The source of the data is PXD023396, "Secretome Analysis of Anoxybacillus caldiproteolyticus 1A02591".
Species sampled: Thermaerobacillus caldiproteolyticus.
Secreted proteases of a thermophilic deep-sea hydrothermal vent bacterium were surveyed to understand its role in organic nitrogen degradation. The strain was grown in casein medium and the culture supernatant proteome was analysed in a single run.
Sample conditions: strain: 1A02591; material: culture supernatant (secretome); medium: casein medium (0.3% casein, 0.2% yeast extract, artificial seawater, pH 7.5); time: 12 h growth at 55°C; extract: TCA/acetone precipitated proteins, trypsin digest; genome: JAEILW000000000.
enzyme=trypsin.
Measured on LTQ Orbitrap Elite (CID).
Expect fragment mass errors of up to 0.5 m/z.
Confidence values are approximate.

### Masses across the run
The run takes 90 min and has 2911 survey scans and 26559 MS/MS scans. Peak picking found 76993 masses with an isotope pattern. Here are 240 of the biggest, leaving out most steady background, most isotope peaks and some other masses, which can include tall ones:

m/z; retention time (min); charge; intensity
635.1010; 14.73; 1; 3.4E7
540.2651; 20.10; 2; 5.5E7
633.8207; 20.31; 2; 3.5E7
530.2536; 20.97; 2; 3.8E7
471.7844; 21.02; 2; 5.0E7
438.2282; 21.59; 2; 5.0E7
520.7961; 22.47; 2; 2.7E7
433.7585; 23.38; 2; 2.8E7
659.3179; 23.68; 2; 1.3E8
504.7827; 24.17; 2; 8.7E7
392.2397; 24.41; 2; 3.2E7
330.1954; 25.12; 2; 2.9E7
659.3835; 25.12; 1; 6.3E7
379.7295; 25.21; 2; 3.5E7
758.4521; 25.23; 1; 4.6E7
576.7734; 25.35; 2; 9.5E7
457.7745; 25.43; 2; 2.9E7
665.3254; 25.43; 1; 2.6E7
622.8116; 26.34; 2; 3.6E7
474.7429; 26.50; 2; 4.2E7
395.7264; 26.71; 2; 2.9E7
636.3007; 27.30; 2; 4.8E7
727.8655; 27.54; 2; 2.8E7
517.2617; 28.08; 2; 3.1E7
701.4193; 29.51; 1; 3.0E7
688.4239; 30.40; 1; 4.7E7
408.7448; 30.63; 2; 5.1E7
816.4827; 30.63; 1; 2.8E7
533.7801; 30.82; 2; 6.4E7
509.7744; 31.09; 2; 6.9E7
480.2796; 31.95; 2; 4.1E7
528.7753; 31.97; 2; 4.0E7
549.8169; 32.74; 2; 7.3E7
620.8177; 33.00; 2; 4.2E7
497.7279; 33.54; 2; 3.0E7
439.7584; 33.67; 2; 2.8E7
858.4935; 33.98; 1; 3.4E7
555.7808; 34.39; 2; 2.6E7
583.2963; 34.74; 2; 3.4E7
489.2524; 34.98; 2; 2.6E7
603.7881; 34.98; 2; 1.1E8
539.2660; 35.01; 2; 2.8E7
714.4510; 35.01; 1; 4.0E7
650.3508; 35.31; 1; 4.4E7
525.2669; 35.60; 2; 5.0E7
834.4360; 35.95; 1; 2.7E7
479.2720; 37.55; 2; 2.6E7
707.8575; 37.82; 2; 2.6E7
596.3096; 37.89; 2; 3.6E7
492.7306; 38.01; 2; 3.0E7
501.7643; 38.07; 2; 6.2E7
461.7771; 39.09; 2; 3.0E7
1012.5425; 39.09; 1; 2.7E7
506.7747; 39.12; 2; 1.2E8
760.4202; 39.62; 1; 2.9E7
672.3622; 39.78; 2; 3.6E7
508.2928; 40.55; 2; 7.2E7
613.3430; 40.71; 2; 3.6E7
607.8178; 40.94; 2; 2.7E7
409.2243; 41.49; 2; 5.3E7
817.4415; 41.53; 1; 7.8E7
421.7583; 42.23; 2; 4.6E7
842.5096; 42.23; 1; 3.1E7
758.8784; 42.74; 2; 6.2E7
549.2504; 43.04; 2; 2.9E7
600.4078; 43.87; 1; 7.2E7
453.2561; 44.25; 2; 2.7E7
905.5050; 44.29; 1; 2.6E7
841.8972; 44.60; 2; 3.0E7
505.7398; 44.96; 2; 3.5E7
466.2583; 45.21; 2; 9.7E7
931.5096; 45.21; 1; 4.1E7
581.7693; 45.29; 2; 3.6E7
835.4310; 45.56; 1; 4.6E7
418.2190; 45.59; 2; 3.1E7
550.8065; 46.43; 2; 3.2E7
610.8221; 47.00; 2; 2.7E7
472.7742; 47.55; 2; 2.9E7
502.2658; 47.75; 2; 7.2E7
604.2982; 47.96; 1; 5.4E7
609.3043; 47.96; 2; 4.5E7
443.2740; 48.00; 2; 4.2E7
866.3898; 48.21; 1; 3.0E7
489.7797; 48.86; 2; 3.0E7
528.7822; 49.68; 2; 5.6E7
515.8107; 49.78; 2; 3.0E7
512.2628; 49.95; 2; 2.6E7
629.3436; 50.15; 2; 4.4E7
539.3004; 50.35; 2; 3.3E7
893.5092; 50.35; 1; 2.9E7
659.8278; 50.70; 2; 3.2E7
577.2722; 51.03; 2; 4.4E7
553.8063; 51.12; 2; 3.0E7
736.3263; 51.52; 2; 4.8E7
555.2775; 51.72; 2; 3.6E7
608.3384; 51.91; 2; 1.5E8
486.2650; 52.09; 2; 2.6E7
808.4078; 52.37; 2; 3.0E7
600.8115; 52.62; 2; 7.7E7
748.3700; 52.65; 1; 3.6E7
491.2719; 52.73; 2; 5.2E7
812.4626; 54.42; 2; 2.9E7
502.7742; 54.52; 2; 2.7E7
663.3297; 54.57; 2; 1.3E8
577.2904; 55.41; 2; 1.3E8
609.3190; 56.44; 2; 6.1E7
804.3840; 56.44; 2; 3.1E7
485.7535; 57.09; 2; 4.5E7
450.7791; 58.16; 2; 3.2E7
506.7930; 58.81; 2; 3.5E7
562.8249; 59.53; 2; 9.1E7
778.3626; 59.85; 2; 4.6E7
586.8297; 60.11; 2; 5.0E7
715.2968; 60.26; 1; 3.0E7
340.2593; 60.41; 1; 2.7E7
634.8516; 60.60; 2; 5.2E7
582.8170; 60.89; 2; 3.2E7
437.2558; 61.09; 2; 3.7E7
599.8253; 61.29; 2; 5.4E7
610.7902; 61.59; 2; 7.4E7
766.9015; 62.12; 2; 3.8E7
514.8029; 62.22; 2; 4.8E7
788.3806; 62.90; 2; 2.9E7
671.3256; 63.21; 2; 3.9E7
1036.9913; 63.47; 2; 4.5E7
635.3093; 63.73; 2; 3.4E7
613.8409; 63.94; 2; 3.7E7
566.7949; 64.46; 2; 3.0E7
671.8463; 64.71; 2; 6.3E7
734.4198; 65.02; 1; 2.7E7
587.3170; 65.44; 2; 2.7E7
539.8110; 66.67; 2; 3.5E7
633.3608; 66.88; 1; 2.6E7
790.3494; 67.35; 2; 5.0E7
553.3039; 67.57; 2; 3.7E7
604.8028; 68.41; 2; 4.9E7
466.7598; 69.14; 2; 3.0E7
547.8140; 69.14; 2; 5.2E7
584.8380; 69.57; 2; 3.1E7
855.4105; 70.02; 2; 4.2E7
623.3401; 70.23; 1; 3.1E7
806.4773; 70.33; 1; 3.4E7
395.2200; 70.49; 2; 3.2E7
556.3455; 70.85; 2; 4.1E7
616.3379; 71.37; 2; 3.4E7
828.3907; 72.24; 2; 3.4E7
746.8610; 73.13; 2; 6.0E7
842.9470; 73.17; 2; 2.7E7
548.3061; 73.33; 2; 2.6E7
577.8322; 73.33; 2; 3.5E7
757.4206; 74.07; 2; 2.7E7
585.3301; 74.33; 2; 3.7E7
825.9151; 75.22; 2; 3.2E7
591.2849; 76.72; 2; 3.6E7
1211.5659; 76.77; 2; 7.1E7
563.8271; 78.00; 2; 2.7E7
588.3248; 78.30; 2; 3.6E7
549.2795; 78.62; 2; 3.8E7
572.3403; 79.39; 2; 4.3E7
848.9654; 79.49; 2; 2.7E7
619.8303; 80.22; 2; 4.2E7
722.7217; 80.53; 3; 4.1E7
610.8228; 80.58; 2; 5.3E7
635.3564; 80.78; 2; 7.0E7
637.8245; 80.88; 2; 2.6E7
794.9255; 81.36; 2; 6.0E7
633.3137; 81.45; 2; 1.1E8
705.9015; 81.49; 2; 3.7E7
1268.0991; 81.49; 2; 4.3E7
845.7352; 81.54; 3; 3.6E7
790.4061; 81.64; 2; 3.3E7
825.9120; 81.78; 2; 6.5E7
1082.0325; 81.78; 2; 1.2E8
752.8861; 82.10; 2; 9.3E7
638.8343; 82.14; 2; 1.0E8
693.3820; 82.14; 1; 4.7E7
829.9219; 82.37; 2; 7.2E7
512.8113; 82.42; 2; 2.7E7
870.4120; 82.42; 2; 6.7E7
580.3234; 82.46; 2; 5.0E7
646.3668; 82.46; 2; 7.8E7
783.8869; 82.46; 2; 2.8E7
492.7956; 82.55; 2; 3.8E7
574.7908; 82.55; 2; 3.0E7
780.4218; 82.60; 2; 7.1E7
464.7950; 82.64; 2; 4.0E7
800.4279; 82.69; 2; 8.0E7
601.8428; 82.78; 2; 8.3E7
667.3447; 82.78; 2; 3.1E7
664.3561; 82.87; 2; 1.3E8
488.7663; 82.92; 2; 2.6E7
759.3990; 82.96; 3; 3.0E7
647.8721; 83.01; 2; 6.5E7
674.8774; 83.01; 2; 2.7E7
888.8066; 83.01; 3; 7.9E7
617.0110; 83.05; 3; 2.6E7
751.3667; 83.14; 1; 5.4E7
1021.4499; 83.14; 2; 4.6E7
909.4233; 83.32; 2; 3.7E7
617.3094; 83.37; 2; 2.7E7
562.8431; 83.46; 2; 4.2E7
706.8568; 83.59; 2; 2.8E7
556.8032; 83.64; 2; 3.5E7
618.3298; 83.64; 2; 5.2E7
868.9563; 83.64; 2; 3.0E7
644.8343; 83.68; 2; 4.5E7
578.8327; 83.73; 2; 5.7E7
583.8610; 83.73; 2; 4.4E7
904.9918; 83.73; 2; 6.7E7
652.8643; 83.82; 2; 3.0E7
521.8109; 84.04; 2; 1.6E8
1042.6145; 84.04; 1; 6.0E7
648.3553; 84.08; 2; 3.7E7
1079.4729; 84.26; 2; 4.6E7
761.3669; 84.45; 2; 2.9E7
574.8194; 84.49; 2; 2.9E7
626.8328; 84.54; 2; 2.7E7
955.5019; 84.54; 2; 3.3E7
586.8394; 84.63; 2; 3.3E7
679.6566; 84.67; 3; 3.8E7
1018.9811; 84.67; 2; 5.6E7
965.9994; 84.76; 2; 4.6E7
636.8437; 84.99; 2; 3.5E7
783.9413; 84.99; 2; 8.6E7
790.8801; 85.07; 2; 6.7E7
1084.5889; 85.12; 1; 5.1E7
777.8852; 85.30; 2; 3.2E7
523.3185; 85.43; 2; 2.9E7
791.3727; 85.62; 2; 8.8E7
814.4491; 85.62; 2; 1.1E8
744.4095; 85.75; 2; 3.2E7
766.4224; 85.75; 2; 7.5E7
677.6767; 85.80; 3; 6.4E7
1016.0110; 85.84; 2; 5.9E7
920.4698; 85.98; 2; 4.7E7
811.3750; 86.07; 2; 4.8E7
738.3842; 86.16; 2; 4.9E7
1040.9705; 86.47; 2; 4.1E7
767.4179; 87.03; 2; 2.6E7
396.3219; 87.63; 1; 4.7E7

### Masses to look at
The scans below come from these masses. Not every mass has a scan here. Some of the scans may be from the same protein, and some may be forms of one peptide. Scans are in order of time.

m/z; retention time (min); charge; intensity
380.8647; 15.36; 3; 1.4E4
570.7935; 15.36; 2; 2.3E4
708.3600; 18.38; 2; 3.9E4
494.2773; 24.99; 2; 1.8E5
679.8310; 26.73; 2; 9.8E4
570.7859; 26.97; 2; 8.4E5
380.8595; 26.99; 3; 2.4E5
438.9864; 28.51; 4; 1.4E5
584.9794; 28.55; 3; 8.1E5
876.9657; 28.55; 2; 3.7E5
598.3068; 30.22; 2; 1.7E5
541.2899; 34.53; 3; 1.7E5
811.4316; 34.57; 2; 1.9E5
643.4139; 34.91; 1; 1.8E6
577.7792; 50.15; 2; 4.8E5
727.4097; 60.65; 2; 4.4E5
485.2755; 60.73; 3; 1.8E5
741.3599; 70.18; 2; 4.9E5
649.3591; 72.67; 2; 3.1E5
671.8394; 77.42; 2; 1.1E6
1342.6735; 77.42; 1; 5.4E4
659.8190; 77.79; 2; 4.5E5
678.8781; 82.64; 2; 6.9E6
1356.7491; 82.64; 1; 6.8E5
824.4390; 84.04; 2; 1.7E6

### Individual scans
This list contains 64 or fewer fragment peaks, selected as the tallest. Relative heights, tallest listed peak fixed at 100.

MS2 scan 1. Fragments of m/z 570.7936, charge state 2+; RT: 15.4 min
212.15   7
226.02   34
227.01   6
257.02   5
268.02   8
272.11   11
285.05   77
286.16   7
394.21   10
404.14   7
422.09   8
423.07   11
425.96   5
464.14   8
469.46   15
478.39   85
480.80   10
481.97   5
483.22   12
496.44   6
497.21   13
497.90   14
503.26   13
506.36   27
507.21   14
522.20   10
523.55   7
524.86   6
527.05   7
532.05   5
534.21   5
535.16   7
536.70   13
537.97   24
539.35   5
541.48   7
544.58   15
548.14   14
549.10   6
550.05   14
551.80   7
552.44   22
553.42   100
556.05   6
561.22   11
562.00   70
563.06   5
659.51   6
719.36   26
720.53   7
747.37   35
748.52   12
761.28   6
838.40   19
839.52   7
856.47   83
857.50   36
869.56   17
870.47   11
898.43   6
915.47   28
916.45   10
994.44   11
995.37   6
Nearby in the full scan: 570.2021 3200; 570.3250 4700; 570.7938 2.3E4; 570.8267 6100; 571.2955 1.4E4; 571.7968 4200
Peaks accounted for:
856.47 y7
285.05 b2
562.00 p-H2O^2
857.50 y7 M+1
719.36 y6
838.40 y7-H2O
503.26 y4
497.21 y8^2
994.44 b8
394.21 a3
422.09 b3
720.53 y6 M+1
404.14 b3-H2O
995.37 b8 M+1
257.02 a2
First choice: FHHSEKLDK 0.85
From: Transcription attenuation protein MtrB (HNR31_001798, A0A7V9Z6W4, Thermaerobacillus caldiproteolyticus)

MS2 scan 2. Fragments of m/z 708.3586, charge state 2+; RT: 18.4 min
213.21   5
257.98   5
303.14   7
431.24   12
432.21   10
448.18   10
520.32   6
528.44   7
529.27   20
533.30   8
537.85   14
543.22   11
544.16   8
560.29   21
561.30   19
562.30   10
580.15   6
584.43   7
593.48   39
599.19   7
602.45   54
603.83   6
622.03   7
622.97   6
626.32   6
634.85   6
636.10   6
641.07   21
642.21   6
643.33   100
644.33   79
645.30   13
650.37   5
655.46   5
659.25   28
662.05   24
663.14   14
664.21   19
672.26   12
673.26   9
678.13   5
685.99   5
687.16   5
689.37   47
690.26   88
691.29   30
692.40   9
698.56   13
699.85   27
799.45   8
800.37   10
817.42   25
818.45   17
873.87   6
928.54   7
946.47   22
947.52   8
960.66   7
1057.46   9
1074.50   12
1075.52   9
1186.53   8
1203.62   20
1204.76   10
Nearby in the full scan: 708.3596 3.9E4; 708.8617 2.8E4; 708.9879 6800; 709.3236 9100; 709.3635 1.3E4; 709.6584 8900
Peaks accounted for:
602.45 y9^2
689.37 y5
593.48 y9-H2O^2
817.42 y6
946.47 y7
560.29 y4
1203.62 y9
537.85 y8^2
431.24 y3
1074.50 y8
672.26 y5-NH3
543.22 y4-NH3
800.37 y6-NH3
1204.76 y9 M+1
1075.52 y8 M+1
1057.46 y8-NH3
1186.53 y9-NH3
947.52 y7 M+1
799.45 y6-H2O
599.19 b5
303.14 y2
928.54 y7-H2O
213.21 b2
First choice: VIEQEQEEQRK 0.99
From: Small subunit ribosomal protein S1 (HNR31_001781, A0A7V9Z6U8, Thermaerobacillus caldiproteolyticus)

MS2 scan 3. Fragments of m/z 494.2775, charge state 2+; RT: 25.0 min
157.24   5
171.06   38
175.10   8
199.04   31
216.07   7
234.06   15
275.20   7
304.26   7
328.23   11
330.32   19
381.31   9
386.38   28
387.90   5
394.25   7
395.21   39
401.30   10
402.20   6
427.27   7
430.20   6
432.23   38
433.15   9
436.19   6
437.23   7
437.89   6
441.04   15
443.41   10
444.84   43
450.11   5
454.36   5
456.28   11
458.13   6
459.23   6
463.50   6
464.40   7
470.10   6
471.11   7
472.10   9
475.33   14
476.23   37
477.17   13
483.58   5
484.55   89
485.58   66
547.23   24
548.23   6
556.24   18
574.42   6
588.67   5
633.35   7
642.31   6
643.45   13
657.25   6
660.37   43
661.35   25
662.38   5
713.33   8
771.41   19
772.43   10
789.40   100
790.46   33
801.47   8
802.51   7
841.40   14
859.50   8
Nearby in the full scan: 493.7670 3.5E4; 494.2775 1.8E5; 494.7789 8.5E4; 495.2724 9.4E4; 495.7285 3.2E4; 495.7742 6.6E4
Peaks accounted for:
789.40 y6
660.37 y5
444.84 y7^2
395.21 y6^2
432.23 y3
171.06 a2
790.46 y6 M+1
199.04 b2
547.23 y4
771.41 y6-H2O
556.24 b5
841.40 b7
328.23 b3
772.43 y6-H2O M+1
433.15 y3 M+1
548.23 y4 M+1
642.31 y5-H2O
First choice: VVELDREK 0.95
From: Small subunit ribosomal protein S1 (HNR31_001781, A0A7V9Z6U8, Thermaerobacillus caldiproteolyticus)

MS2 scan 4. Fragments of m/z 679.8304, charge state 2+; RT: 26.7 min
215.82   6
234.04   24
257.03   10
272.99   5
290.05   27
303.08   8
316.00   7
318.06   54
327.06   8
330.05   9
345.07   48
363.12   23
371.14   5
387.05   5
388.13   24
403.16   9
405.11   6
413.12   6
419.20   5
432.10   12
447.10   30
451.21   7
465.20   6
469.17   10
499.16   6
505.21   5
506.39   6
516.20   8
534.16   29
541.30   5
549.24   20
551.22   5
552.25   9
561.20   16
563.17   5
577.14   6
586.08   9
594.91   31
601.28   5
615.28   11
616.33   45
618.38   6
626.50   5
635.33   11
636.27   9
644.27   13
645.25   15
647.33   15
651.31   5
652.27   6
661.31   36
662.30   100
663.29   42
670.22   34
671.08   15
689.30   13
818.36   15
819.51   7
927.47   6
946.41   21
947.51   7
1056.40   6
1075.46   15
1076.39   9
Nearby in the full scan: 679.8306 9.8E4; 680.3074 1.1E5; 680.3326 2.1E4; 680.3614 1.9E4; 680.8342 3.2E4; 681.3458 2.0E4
Peaks accounted for:
345.07 y5^2
670.22 b6
594.91 y9^2
946.41 y7
561.20 y4
818.36 y6
1075.46 y8
644.27 y10^2
689.30 y5
432.10 y3
635.33 y10-H2O^2
1076.39 y8 M+1
303.08 y2
947.51 y7 M+1
819.51 y6 M+1
1056.40 b9
927.47 b8
652.27 b6-H2O
413.12 b4
541.30 b5
First choice: AVIEQEQEEQR 0.99
From: Small subunit ribosomal protein S1 (HNR31_001781, A0A7V9Z6U8, Thermaerobacillus caldiproteolyticus)

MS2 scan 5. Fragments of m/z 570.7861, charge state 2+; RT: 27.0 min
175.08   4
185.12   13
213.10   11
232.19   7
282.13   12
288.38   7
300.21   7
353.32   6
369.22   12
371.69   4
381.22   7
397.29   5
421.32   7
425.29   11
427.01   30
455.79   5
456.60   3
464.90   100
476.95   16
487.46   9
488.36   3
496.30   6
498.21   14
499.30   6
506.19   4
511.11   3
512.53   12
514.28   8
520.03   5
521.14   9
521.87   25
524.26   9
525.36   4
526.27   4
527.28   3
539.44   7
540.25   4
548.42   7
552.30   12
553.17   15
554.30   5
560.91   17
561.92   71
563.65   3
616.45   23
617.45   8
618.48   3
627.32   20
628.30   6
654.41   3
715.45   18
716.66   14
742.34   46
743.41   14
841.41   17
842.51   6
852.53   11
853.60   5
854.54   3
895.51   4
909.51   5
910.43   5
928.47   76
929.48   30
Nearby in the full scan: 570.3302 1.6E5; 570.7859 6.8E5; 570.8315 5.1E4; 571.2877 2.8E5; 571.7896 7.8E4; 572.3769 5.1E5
Peaks accounted for:
464.90 y8^2
928.47 y8
561.92 p-H2O^2
742.34 y6
929.48 y8 M+1
627.32 y5
841.41 y7
498.21 y4
743.41 y6 M+1
185.12 a2
282.13 b3-H2O
369.22 y3
213.10 b2
514.28 b5
381.22 b4-H2O
232.19 y2
421.32 y7^2
300.21 b3
842.51 y7 M+1
496.30 b5-H2O
499.30 y4 M+1
628.30 y5 M+1
909.51 b8
175.08 y1
371.69 y6^2
First choice: VLSVDEEHGR 0.99
From: Small subunit ribosomal protein S1 (HNR31_001781, A0A7V9Z6U8, Thermaerobacillus caldiproteolyticus)

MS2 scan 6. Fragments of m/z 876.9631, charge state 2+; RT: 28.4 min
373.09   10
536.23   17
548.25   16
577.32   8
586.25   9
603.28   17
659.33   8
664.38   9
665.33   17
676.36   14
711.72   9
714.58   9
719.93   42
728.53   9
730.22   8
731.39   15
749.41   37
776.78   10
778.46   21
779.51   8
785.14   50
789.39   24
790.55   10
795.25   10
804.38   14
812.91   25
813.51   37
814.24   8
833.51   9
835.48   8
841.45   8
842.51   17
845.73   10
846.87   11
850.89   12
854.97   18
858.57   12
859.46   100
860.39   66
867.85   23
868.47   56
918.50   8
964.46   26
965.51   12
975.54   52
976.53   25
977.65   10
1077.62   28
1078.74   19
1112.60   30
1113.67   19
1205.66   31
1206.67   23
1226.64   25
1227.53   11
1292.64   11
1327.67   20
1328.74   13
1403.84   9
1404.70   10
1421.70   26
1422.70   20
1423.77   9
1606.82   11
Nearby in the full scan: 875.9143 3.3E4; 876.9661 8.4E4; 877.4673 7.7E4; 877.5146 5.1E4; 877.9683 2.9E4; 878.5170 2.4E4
Peaks accounted for:
975.54 y9
785.14 y14^2
1205.66 b11
1112.60 y10
1077.62 b10
964.46 b9
1421.70 b13
1226.64 y11
976.53 y9 M+1
789.39 y7
1206.67 b11 M+1
867.85 p-H2O^2
778.46 b7
1327.67 y12
1422.70 b13 M+1
1113.67 y10 M+1
1078.74 b10 M+1
548.25 y5
676.36 y6
1328.74 y12 M+1
965.51 b9 M+1
1227.53 y11 M+1
1292.64 b12
1606.82 b15
790.55 y7 M+1
1404.70 b13-NH3
728.53 y13^2
664.38 y12^2
779.51 b7 M+1
659.33 y6-NH3
835.48 b8
918.50 y8
841.45 y15^2
First choice: ALIQTNHGEIQSEGKK 0.99
From: Transcription attenuation protein MtrB (HNR31_001798, A0A7V9Z6W4, Thermaerobacillus caldiproteolyticus)

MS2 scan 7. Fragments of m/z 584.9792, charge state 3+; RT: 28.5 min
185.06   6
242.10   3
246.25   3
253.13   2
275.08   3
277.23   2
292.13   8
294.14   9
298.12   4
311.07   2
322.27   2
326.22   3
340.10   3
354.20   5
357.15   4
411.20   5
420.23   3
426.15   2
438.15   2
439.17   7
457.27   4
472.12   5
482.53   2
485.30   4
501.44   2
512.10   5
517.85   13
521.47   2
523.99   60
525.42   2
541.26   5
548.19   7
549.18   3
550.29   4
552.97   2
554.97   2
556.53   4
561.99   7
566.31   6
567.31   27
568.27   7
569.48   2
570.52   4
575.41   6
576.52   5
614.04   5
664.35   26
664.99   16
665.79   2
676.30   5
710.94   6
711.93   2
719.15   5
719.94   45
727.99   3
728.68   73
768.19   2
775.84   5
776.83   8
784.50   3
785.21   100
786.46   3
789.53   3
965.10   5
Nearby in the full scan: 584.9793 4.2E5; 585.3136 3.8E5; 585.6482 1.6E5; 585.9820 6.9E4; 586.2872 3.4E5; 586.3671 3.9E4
Same neutral mass as scan 6, at another charge and at about the same time. Recurring here: that scan's y6, y7, y12^2, y13^2 and y14^2.
Peaks accounted for:
785.21 y14^2
728.68 y13^2
523.99 y14^3
664.35 y12^2
517.85 y14-H2O^3
185.06 b2
676.30 y6
298.12 b3
789.53 y7
426.15 b4
First choice: ALIQTNHGEIQSEGKK 0.99
From: Transcription attenuation protein MtrB (HNR31_001798, A0A7V9Z6W4, Thermaerobacillus caldiproteolyticus)

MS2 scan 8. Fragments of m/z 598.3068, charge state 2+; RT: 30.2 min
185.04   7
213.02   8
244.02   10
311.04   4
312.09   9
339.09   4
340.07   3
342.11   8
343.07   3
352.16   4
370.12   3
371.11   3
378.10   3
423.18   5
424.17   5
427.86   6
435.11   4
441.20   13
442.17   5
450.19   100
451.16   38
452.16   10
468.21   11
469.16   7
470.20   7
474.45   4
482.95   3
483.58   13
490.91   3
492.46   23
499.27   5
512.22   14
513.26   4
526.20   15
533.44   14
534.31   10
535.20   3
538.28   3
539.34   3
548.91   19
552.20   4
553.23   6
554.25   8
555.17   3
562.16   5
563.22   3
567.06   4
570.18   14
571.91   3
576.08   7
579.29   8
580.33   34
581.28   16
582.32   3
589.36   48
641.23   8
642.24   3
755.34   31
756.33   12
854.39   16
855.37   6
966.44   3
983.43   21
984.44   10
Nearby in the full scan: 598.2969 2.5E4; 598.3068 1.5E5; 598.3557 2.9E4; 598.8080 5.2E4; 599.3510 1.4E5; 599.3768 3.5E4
Peaks accounted for:
589.36 p-H2O^2
755.34 y6
492.46 y8^2
983.43 y8
548.91 y9^2
854.39 y7
512.22 y4
441.20 y3 or b4
756.33 y6 M+1
984.44 y8 M+1
312.09 y2
213.02 b2
342.11 b3
641.23 y5
185.04 a2
855.37 y7 M+1
513.26 y4 M+1
378.10 y6^2
538.28 b5-NH3
966.44 y8-NH3
642.24 y5 M+1
First choice: VLEVNEAEHR 0.99
From: Small subunit ribosomal protein S1 (HNR31_001781, A0A7V9Z6U8, Thermaerobacillus caldiproteolyticus)

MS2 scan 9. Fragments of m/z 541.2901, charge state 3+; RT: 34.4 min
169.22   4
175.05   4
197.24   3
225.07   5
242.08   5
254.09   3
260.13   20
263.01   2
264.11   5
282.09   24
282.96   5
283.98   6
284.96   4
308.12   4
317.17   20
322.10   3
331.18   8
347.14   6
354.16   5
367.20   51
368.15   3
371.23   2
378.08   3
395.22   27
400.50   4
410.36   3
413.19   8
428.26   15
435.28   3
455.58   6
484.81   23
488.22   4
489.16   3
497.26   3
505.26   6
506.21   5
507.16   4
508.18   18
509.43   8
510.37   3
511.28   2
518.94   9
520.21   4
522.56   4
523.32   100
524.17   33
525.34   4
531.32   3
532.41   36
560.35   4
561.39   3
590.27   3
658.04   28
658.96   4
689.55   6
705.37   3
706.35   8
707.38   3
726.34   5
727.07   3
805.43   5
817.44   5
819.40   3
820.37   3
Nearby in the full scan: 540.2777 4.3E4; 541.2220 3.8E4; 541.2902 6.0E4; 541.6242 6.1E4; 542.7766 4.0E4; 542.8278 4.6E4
Peaks accounted for:
658.04 y12^2
484.81 y13^3
508.18 y9^2
706.35 b7
805.43 b8
817.44 y7
308.12 b3
707.38 b7 M+1
First choice: VAHPSDVVQEGEKVK 0.99
From: Small subunit ribosomal protein S1 (HNR31_001781, A0A7V9Z6U8, Thermaerobacillus caldiproteolyticus)

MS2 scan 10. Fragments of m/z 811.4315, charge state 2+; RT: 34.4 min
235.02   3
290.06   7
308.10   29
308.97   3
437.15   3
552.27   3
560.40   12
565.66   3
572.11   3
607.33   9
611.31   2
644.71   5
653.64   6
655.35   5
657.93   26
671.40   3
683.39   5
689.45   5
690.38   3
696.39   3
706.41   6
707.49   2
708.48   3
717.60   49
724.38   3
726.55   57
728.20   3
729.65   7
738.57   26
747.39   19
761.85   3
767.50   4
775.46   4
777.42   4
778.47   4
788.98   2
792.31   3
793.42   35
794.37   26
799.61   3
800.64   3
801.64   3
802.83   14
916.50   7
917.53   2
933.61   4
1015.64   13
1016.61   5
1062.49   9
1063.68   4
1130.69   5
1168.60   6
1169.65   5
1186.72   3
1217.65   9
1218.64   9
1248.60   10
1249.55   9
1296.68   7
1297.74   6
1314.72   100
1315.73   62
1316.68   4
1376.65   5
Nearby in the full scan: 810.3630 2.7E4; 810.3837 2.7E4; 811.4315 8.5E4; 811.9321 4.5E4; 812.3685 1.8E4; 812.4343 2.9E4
The same neutral mass as scan 9, in a different charge state and at about the same time. Recurring here: that scan's b3, b7 and y12^2.
Peaks accounted for:
1314.72 y12
1315.73 y12 M+1
726.55 y13^2
717.60 y13-H2O^2
308.10 b3
738.57 b14^2
657.93 y12^2
1015.64 y9
560.40 y5
1248.60 b12
1217.65 y11
1062.49 b10
1249.55 b12 M+1
607.33 b6
1218.64 y11 M+1
1296.68 y12-H2O
706.41 b7
1016.61 y9 M+1
1376.65 b13
1130.69 y10
689.45 y6
1063.68 b10 M+1
933.61 b9
777.42 a8
671.40 y6-H2O
707.49 b7 M+1
First choice: VAHPSDVVQEGEKVK 0.99
From: Small subunit ribosomal protein S1 (HNR31_001781, A0A7V9Z6U8, Thermaerobacillus caldiproteolyticus)

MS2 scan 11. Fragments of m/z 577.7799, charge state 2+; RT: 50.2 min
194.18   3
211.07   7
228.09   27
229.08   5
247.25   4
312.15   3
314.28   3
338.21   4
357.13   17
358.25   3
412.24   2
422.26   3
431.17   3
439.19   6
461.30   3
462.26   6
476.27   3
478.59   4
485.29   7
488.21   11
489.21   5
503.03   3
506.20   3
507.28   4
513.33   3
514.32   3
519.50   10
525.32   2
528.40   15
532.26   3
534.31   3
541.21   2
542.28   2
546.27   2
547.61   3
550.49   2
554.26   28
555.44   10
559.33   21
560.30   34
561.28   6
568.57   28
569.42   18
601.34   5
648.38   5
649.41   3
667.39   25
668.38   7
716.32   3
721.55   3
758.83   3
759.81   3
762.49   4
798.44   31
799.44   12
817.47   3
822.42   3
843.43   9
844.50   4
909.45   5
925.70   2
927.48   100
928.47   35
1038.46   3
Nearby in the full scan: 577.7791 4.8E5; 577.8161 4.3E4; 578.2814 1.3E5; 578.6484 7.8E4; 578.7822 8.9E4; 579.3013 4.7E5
Peaks accounted for:
927.48 y7
928.47 y7 M+1
798.44 y6
568.57 p-H2O^2
554.26 y4
228.09 b2
667.39 y5
357.13 b3
528.40 y8^2
799.44 y6 M+1
488.21 b4
519.50 y8-H2O^2
555.44 y4 M+1
211.07 b2-NH3
668.38 y5 M+1
439.19 y3
909.45 y7-H2O
601.34 b5
338.21 y2
1038.46 y8-NH3
817.47 b7
358.25 b3 M+1
716.32 b6
422.26 y3-NH3
First choice: VQEMIDTYR 0.99
From: Pyrophosphatase PpaX (ppaX, A0A7W0BYI8, Thermaerobacillus caldiproteolyticus)

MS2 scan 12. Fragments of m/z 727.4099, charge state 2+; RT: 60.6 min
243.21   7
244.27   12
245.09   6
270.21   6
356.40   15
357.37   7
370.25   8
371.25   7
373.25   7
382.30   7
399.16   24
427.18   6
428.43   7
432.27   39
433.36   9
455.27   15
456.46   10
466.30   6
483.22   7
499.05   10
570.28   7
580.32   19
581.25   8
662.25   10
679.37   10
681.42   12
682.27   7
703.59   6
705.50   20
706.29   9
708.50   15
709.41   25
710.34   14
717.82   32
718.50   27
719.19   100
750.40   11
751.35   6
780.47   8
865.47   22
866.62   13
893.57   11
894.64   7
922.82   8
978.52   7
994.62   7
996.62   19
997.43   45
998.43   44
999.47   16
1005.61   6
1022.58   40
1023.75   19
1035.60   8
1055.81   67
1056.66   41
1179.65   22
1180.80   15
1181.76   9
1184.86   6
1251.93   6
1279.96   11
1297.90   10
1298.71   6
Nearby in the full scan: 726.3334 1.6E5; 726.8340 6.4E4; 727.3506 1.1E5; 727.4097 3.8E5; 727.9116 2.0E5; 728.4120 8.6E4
Peaks accounted for:
1055.81 y10
1056.66 y10 M+1
1022.58 b9
432.27 y4
718.50 p-H2O^2
399.16 b3
1023.75 b9 M+1
681.42 b6
893.57 b8
1297.90 y12
433.36 y4 M+1
780.47 b7
894.64 b8 M+1
382.30 b3-NH3
994.62 a9
1298.71 y12 M+1
270.21 b2
1005.61 b9-NH3
First choice: RLEPGQVLEGTVR 0.99
From: Small subunit ribosomal protein S1 (HNR31_001781, A0A7V9Z6U8, Thermaerobacillus caldiproteolyticus)

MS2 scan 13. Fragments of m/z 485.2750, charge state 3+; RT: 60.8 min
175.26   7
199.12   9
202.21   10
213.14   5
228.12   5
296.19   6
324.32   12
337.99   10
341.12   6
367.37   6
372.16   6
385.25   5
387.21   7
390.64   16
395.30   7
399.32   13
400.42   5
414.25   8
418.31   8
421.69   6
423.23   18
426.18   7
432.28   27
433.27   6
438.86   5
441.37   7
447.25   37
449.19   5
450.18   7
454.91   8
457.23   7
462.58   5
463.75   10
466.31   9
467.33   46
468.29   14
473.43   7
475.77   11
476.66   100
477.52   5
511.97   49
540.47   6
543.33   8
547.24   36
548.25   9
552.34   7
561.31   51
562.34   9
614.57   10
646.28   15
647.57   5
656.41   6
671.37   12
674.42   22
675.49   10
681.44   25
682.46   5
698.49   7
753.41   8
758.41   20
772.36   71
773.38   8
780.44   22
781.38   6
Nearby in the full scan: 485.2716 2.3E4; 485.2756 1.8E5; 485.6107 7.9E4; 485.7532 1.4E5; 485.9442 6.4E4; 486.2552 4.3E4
Same neutral mass as scan 12, at another charge and at about the same time. Recurring here: scan 12's b3, b6, b7 and y4.
Peaks accounted for:
561.31 y5
511.97 b9^2
447.25 b8^2
432.28 y4
681.44 b6
674.42 y6
780.44 b7
390.64 b7^2
399.32 b3
675.49 y6 M+1
337.99 y6^2
562.34 y5 M+1
543.33 y5-H2O
414.25 y4-H2O
175.26 y1
540.47 b10^2
781.38 b7 M+1
433.27 y4 M+1
656.41 y6-H2O
682.46 b6 M+1
First choice: RLEPGQVLEGTVR 0.99
From: Small subunit ribosomal protein S1 (HNR31_001781, A0A7V9Z6U8, Thermaerobacillus caldiproteolyticus)

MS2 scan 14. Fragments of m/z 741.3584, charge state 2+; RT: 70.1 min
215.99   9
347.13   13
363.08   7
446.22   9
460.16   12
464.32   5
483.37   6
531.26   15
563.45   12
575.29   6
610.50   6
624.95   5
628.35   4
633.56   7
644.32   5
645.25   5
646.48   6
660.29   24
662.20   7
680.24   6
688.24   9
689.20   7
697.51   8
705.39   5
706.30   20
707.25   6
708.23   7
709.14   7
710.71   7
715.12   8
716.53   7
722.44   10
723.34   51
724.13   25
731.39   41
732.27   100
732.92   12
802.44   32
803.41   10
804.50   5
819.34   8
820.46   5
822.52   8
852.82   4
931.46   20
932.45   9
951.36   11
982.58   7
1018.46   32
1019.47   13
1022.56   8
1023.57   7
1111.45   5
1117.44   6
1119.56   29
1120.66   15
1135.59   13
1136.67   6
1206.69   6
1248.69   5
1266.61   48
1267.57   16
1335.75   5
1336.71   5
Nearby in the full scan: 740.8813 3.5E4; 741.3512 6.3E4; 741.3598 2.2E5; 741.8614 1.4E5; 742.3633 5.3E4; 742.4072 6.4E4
Peaks accounted for:
732.27 p-H2O^2
723.34 a7
1266.61 y12
731.39 y7
802.44 y8
1018.46 y10
1119.56 y11
660.29 y6
931.46 y9
1267.57 y12 M+1
531.26 y5
1120.66 y11 M+1
347.13 y3
1135.59 b11
1019.47 y10 M+1
460.16 y4
951.36 b9
803.41 y8 M+1
932.45 y9 M+1
215.99 b2
446.22 b4-H2O
1022.56 b10
662.20 b6-H2O
363.08 b3
680.24 b6
1117.44 b11-H2O
1136.67 b11 M+1
464.32 b4
1248.69 y12-H2O
First choice: SQFTSEAAEALAEK 0.99
From: Adenosylmethionine-8-amino-7-oxononanoate aminotransferase (HNR31_002252, A0A7V9Z7H2, Thermaerobacillus caldiproteolyticus)

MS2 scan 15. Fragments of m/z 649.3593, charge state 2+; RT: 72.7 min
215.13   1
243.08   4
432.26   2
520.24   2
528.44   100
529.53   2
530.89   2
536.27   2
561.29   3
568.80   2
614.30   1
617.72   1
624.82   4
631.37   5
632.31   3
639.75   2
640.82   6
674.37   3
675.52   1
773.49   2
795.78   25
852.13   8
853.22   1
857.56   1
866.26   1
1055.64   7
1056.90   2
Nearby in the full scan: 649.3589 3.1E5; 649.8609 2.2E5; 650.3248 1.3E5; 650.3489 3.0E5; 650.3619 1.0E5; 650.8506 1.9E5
Compared with scan 13, the neutral mass is about 156.10 Da lighter. Shared peaks include that scan's y4, y5 and y6. Moved by the same mass: scan 13's b3 to 243.08 (b2 here).
Peaks accounted for:
528.44 y10^2
1055.64 y10
243.08 b2
674.37 y6
561.29 y5
432.26 y4
215.13 a2
675.52 y6 M+1
First choice: LEPGQVLEGTVR 0.90
From: Small subunit ribosomal protein S1 (HNR31_001781, A0A7V9Z6U8, Thermaerobacillus caldiproteolyticus)

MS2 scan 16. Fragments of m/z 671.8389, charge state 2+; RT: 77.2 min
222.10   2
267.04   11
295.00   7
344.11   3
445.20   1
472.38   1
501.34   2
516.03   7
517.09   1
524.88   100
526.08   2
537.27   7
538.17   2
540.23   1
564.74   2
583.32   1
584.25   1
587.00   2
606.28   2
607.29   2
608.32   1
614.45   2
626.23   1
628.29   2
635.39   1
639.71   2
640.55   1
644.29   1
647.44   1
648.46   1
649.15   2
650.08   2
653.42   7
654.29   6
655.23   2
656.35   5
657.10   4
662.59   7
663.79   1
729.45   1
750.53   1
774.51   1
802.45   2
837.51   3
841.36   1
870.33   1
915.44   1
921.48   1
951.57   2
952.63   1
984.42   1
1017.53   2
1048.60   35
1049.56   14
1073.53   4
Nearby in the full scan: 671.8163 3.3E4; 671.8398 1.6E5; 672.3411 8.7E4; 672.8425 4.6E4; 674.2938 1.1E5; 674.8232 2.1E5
Peaks accounted for:
524.88 y9^2
1048.60 y9
1049.56 y9 M+1
267.04 a2
295.00 b2
837.51 y7
606.28 y10^2
First choice: MYPNSDYIVIK 0.99
From: Transcription attenuation protein MtrB (HNR31_001798, A0A7V9Z6W4, Thermaerobacillus caldiproteolyticus)

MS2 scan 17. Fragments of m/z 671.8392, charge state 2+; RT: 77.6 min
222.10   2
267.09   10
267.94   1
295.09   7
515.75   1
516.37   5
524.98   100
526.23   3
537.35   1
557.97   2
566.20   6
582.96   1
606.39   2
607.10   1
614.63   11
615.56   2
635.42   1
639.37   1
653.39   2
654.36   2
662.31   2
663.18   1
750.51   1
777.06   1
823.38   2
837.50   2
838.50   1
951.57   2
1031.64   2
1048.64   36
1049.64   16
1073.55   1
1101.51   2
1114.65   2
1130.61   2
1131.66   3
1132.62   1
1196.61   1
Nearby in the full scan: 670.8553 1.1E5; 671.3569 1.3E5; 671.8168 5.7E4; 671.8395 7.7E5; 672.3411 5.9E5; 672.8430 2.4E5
Same precursor as scan 16 and at about the same time. The peaks in common include scan 16's b2, y7, y9, y9^2 and y10^2.
Peaks accounted for:
524.98 y9^2
1048.64 y9
1049.64 y9 M+1
267.09 a2
295.09 b2
837.50 y7
606.39 y10^2
838.50 y7 M+1
First choice: MYPNSDYIVIK 0.99
From: Transcription attenuation protein MtrB (HNR31_001798, A0A7V9Z6W4, Thermaerobacillus caldiproteolyticus)

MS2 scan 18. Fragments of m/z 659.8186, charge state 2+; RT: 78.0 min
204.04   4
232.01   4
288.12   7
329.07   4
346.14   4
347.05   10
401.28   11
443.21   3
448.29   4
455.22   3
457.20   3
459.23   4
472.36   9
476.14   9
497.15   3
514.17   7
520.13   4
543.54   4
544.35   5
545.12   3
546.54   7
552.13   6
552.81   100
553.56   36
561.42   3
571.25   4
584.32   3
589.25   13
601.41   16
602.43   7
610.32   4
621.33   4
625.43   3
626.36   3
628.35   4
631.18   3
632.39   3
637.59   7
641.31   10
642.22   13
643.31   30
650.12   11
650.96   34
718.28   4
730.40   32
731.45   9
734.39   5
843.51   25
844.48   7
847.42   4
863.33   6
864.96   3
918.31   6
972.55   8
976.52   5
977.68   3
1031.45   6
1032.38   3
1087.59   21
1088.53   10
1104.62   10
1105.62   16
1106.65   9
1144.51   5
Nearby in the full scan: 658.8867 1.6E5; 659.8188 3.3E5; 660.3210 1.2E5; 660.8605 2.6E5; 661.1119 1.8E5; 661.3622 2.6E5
Peaks accounted for:
650.96 p-H2O^2
730.40 y6
843.51 y7
1087.59 y9
601.41 y5
589.25 b5
401.28 y3
347.05 b3
1088.53 y9 M+1
472.36 y4
731.45 y6 M+1
476.14 b4
972.55 y8
288.12 y2
602.43 y5 M+1
844.48 y7 M+1
1031.45 b9
918.31 b8
1144.51 b10
544.35 y9^2
571.25 b5-H2O
718.28 b6
847.42 b7
204.04 a2
232.01 b2
329.07 b3-H2O
1032.38 b9 M+1
584.32 y5-NH3
455.22 y4-NH3
First choice: C(+57.02)ADELEEAIIR 0.99
From: Adenosylmethionine-8-amino-7-oxononanoate aminotransferase (HNR31_002252, A0A7V9Z7H2, Thermaerobacillus caldiproteolyticus)

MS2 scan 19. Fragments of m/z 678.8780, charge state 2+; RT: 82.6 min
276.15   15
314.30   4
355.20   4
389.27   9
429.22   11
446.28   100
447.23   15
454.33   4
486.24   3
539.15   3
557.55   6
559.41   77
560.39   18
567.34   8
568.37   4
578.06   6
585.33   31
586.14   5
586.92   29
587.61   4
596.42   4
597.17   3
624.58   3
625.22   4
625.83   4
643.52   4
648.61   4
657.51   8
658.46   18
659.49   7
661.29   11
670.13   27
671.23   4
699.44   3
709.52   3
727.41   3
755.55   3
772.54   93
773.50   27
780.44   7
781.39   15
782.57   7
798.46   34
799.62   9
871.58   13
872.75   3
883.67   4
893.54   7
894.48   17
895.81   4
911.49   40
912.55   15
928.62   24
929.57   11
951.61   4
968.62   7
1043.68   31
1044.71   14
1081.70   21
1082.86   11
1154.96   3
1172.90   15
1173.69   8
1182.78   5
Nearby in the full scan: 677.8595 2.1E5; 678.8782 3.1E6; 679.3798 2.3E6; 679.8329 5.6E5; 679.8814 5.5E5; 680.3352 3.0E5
Peaks accounted for:
446.28 y4
772.54 y7
559.41 y5
911.49 b9
798.46 b8
1043.68 y10
585.33 b6
586.92 y11^2
670.13 p-H2O^2
773.50 y7 M+1
928.62 y9
1081.70 b11
560.39 y5 M+1
658.46 y6
894.48 b9-NH3
781.39 b8-NH3
912.55 b9 M+1
276.15 y2
447.23 y4 M+1
1044.71 y10 M+1
871.58 y8
429.22 b4
1082.86 b11 M+1
929.57 y9 M+1
799.62 b8 M+1
389.27 y3
567.34 b6-H2O
893.54 b9-H2O
659.49 y6 M+1
780.44 b8-H2O
782.57 b8-NH3 M+1
968.62 b10
1182.78 b12
586.14 b6 M+1
643.52 y12^2
951.61 b10-NH3
314.30 b3
568.37 b6-H2O M+1
699.44 b7
872.75 y8 M+1
755.55 y7-NH3
486.24 b5
First choice: ALEDGVNVIGLTR 0.99
From: Transcription attenuation protein MtrB (HNR31_001798, A0A7V9Z6W4, Thermaerobacillus caldiproteolyticus)

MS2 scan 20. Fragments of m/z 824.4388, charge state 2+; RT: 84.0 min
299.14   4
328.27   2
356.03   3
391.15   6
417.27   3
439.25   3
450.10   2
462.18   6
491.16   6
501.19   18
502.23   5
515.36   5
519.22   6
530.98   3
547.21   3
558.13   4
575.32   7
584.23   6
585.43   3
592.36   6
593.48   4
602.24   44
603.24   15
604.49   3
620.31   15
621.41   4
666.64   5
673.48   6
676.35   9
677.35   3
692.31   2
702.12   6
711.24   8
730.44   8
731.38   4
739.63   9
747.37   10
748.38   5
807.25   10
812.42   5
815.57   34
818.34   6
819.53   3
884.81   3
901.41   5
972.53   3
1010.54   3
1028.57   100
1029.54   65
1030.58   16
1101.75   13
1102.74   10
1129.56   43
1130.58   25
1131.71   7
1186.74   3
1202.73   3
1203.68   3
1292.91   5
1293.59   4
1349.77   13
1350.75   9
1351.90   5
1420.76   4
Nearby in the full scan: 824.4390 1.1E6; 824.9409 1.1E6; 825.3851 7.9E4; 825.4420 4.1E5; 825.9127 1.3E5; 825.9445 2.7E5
Peaks accounted for:
1028.57 y10
1029.54 y10 M+1
602.24 b7-H2O
1129.56 y11
815.57 p-H2O^2
1130.58 y11 M+1
501.19 b6-H2O
620.31 b7
603.24 b7-H2O M+1
1349.77 y13
747.37 y7
739.63 y15^2
1350.75 y13 M+1
676.35 y6
575.32 y5
462.18 y4
818.34 y8
592.36 a7
391.15 y3
491.16 a6
519.22 b6
748.38 y7 M+1
901.41 b10
812.42 b9-H2O
299.14 b4
621.41 b7 M+1
1420.76 y14
819.53 y8 M+1
1010.54 y10-H2O
677.35 y6 M+1
972.53 b11
1186.74 b13
328.27 a5
First choice: GLGAGYTPIAATLASER 0.99
From: Adenosylmethionine-8-amino-7-oxononanoate aminotransferase (HNR31_002252, A0A7V9Z7H2, Thermaerobacillus caldiproteolyticus)

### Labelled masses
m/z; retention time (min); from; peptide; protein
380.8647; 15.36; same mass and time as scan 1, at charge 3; FHHSEKLDK; Transcription attenuation protein MtrB (A0A7V9Z6W4)
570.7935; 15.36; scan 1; FHHSEKLDK; Transcription attenuation protein MtrB (A0A7V9Z6W4)
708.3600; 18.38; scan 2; VIEQEQEEQRK; Small subunit ribosomal protein S1 (A0A7V9Z6U8)
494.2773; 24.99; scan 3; VVELDREK; Small subunit ribosomal protein S1 (A0A7V9Z6U8)
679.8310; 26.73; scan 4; AVIEQEQEEQR; Small subunit ribosomal protein S1 (A0A7V9Z6U8)
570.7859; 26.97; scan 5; VLSVDEEHGR; Small subunit ribosomal protein S1 (A0A7V9Z6U8)
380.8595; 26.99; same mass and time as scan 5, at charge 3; VLSVDEEHGR; Small subunit ribosomal protein S1 (A0A7V9Z6U8)
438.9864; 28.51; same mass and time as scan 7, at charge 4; ALIQTNHGEIQSEGKK; Transcription attenuation protein MtrB (A0A7V9Z6W4)
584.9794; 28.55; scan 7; ALIQTNHGEIQSEGKK; Transcription attenuation protein MtrB (A0A7V9Z6W4)
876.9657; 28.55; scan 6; ALIQTNHGEIQSEGKK; Transcription attenuation protein MtrB (A0A7V9Z6W4)
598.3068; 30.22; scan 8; VLEVNEAEHR; Small subunit ribosomal protein S1 (A0A7V9Z6U8)
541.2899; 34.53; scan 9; VAHPSDVVQEGEKVK; Small subunit ribosomal protein S1 (A0A7V9Z6U8)
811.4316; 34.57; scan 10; VAHPSDVVQEGEKVK; Small subunit ribosomal protein S1 (A0A7V9Z6U8)
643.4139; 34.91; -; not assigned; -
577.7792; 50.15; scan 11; VQEMIDTYR; ppaX
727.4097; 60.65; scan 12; RLEPGQVLEGTVR; Small subunit ribosomal protein S1 (A0A7V9Z6U8)
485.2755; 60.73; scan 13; RLEPGQVLEGTVR; Small subunit ribosomal protein S1 (A0A7V9Z6U8)
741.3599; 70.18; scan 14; SQFTSEAAEALAEK; Adenosylmethionine-8-amino-7-oxononanoate aminotransferase (A0A7V9Z7H2)
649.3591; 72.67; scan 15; LEPGQVLEGTVR; Small subunit ribosomal protein S1 (A0A7V9Z6U8)
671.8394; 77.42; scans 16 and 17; MYPNSDYIVIK; Transcription attenuation protein MtrB (A0A7V9Z6W4)
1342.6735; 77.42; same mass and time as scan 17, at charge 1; MYPNSDYIVIK; Transcription attenuation protein MtrB (A0A7V9Z6W4)
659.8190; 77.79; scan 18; C(+57.02)ADELEEAIIR; Adenosylmethionine-8-amino-7-oxononanoate aminotransferase (A0A7V9Z7H2)
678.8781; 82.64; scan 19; ALEDGVNVIGLTR; Transcription attenuation protein MtrB (A0A7V9Z6W4)
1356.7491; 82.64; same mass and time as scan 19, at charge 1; ALEDGVNVIGLTR; Transcription attenuation protein MtrB (A0A7V9Z6W4)
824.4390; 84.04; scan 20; GLGAGYTPIAATLASER; Adenosylmethionine-8-amino-7-oxononanoate aminotransferase (A0A7V9Z7H2)

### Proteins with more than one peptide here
- Scans 1, 6, 7, 16, 17 and 19: 4 peptides of Transcription attenuation protein MtrB (HNR31_001798, A0A7V9Z6W4, Thermaerobacillus caldiproteolyticus). These scans cover residues 1-24, 30-38 and 59-74 of its 74 residues.
- Scans 2, 3, 4, 5, 8, 9, 10, 12, 13 and 15: 8 peptides of Small subunit ribosomal protein S1 (HNR31_001781, A0A7V9Z6U8, Thermaerobacillus caldiproteolyticus). These scans cover residues 157-164, 173-184, 189-201, 229-243, 246-255 and 332-341 of its 386 residues.
- Scans 14, 18 and 20: 3 peptides of Adenosylmethionine-8-amino-7-oxononanoate aminotransferase (HNR31_002252, A0A7V9Z7H2, Thermaerobacillus caldiproteolyticus). These scans cover residues 70-83, 186-196 and 272-288 of its 456 residues.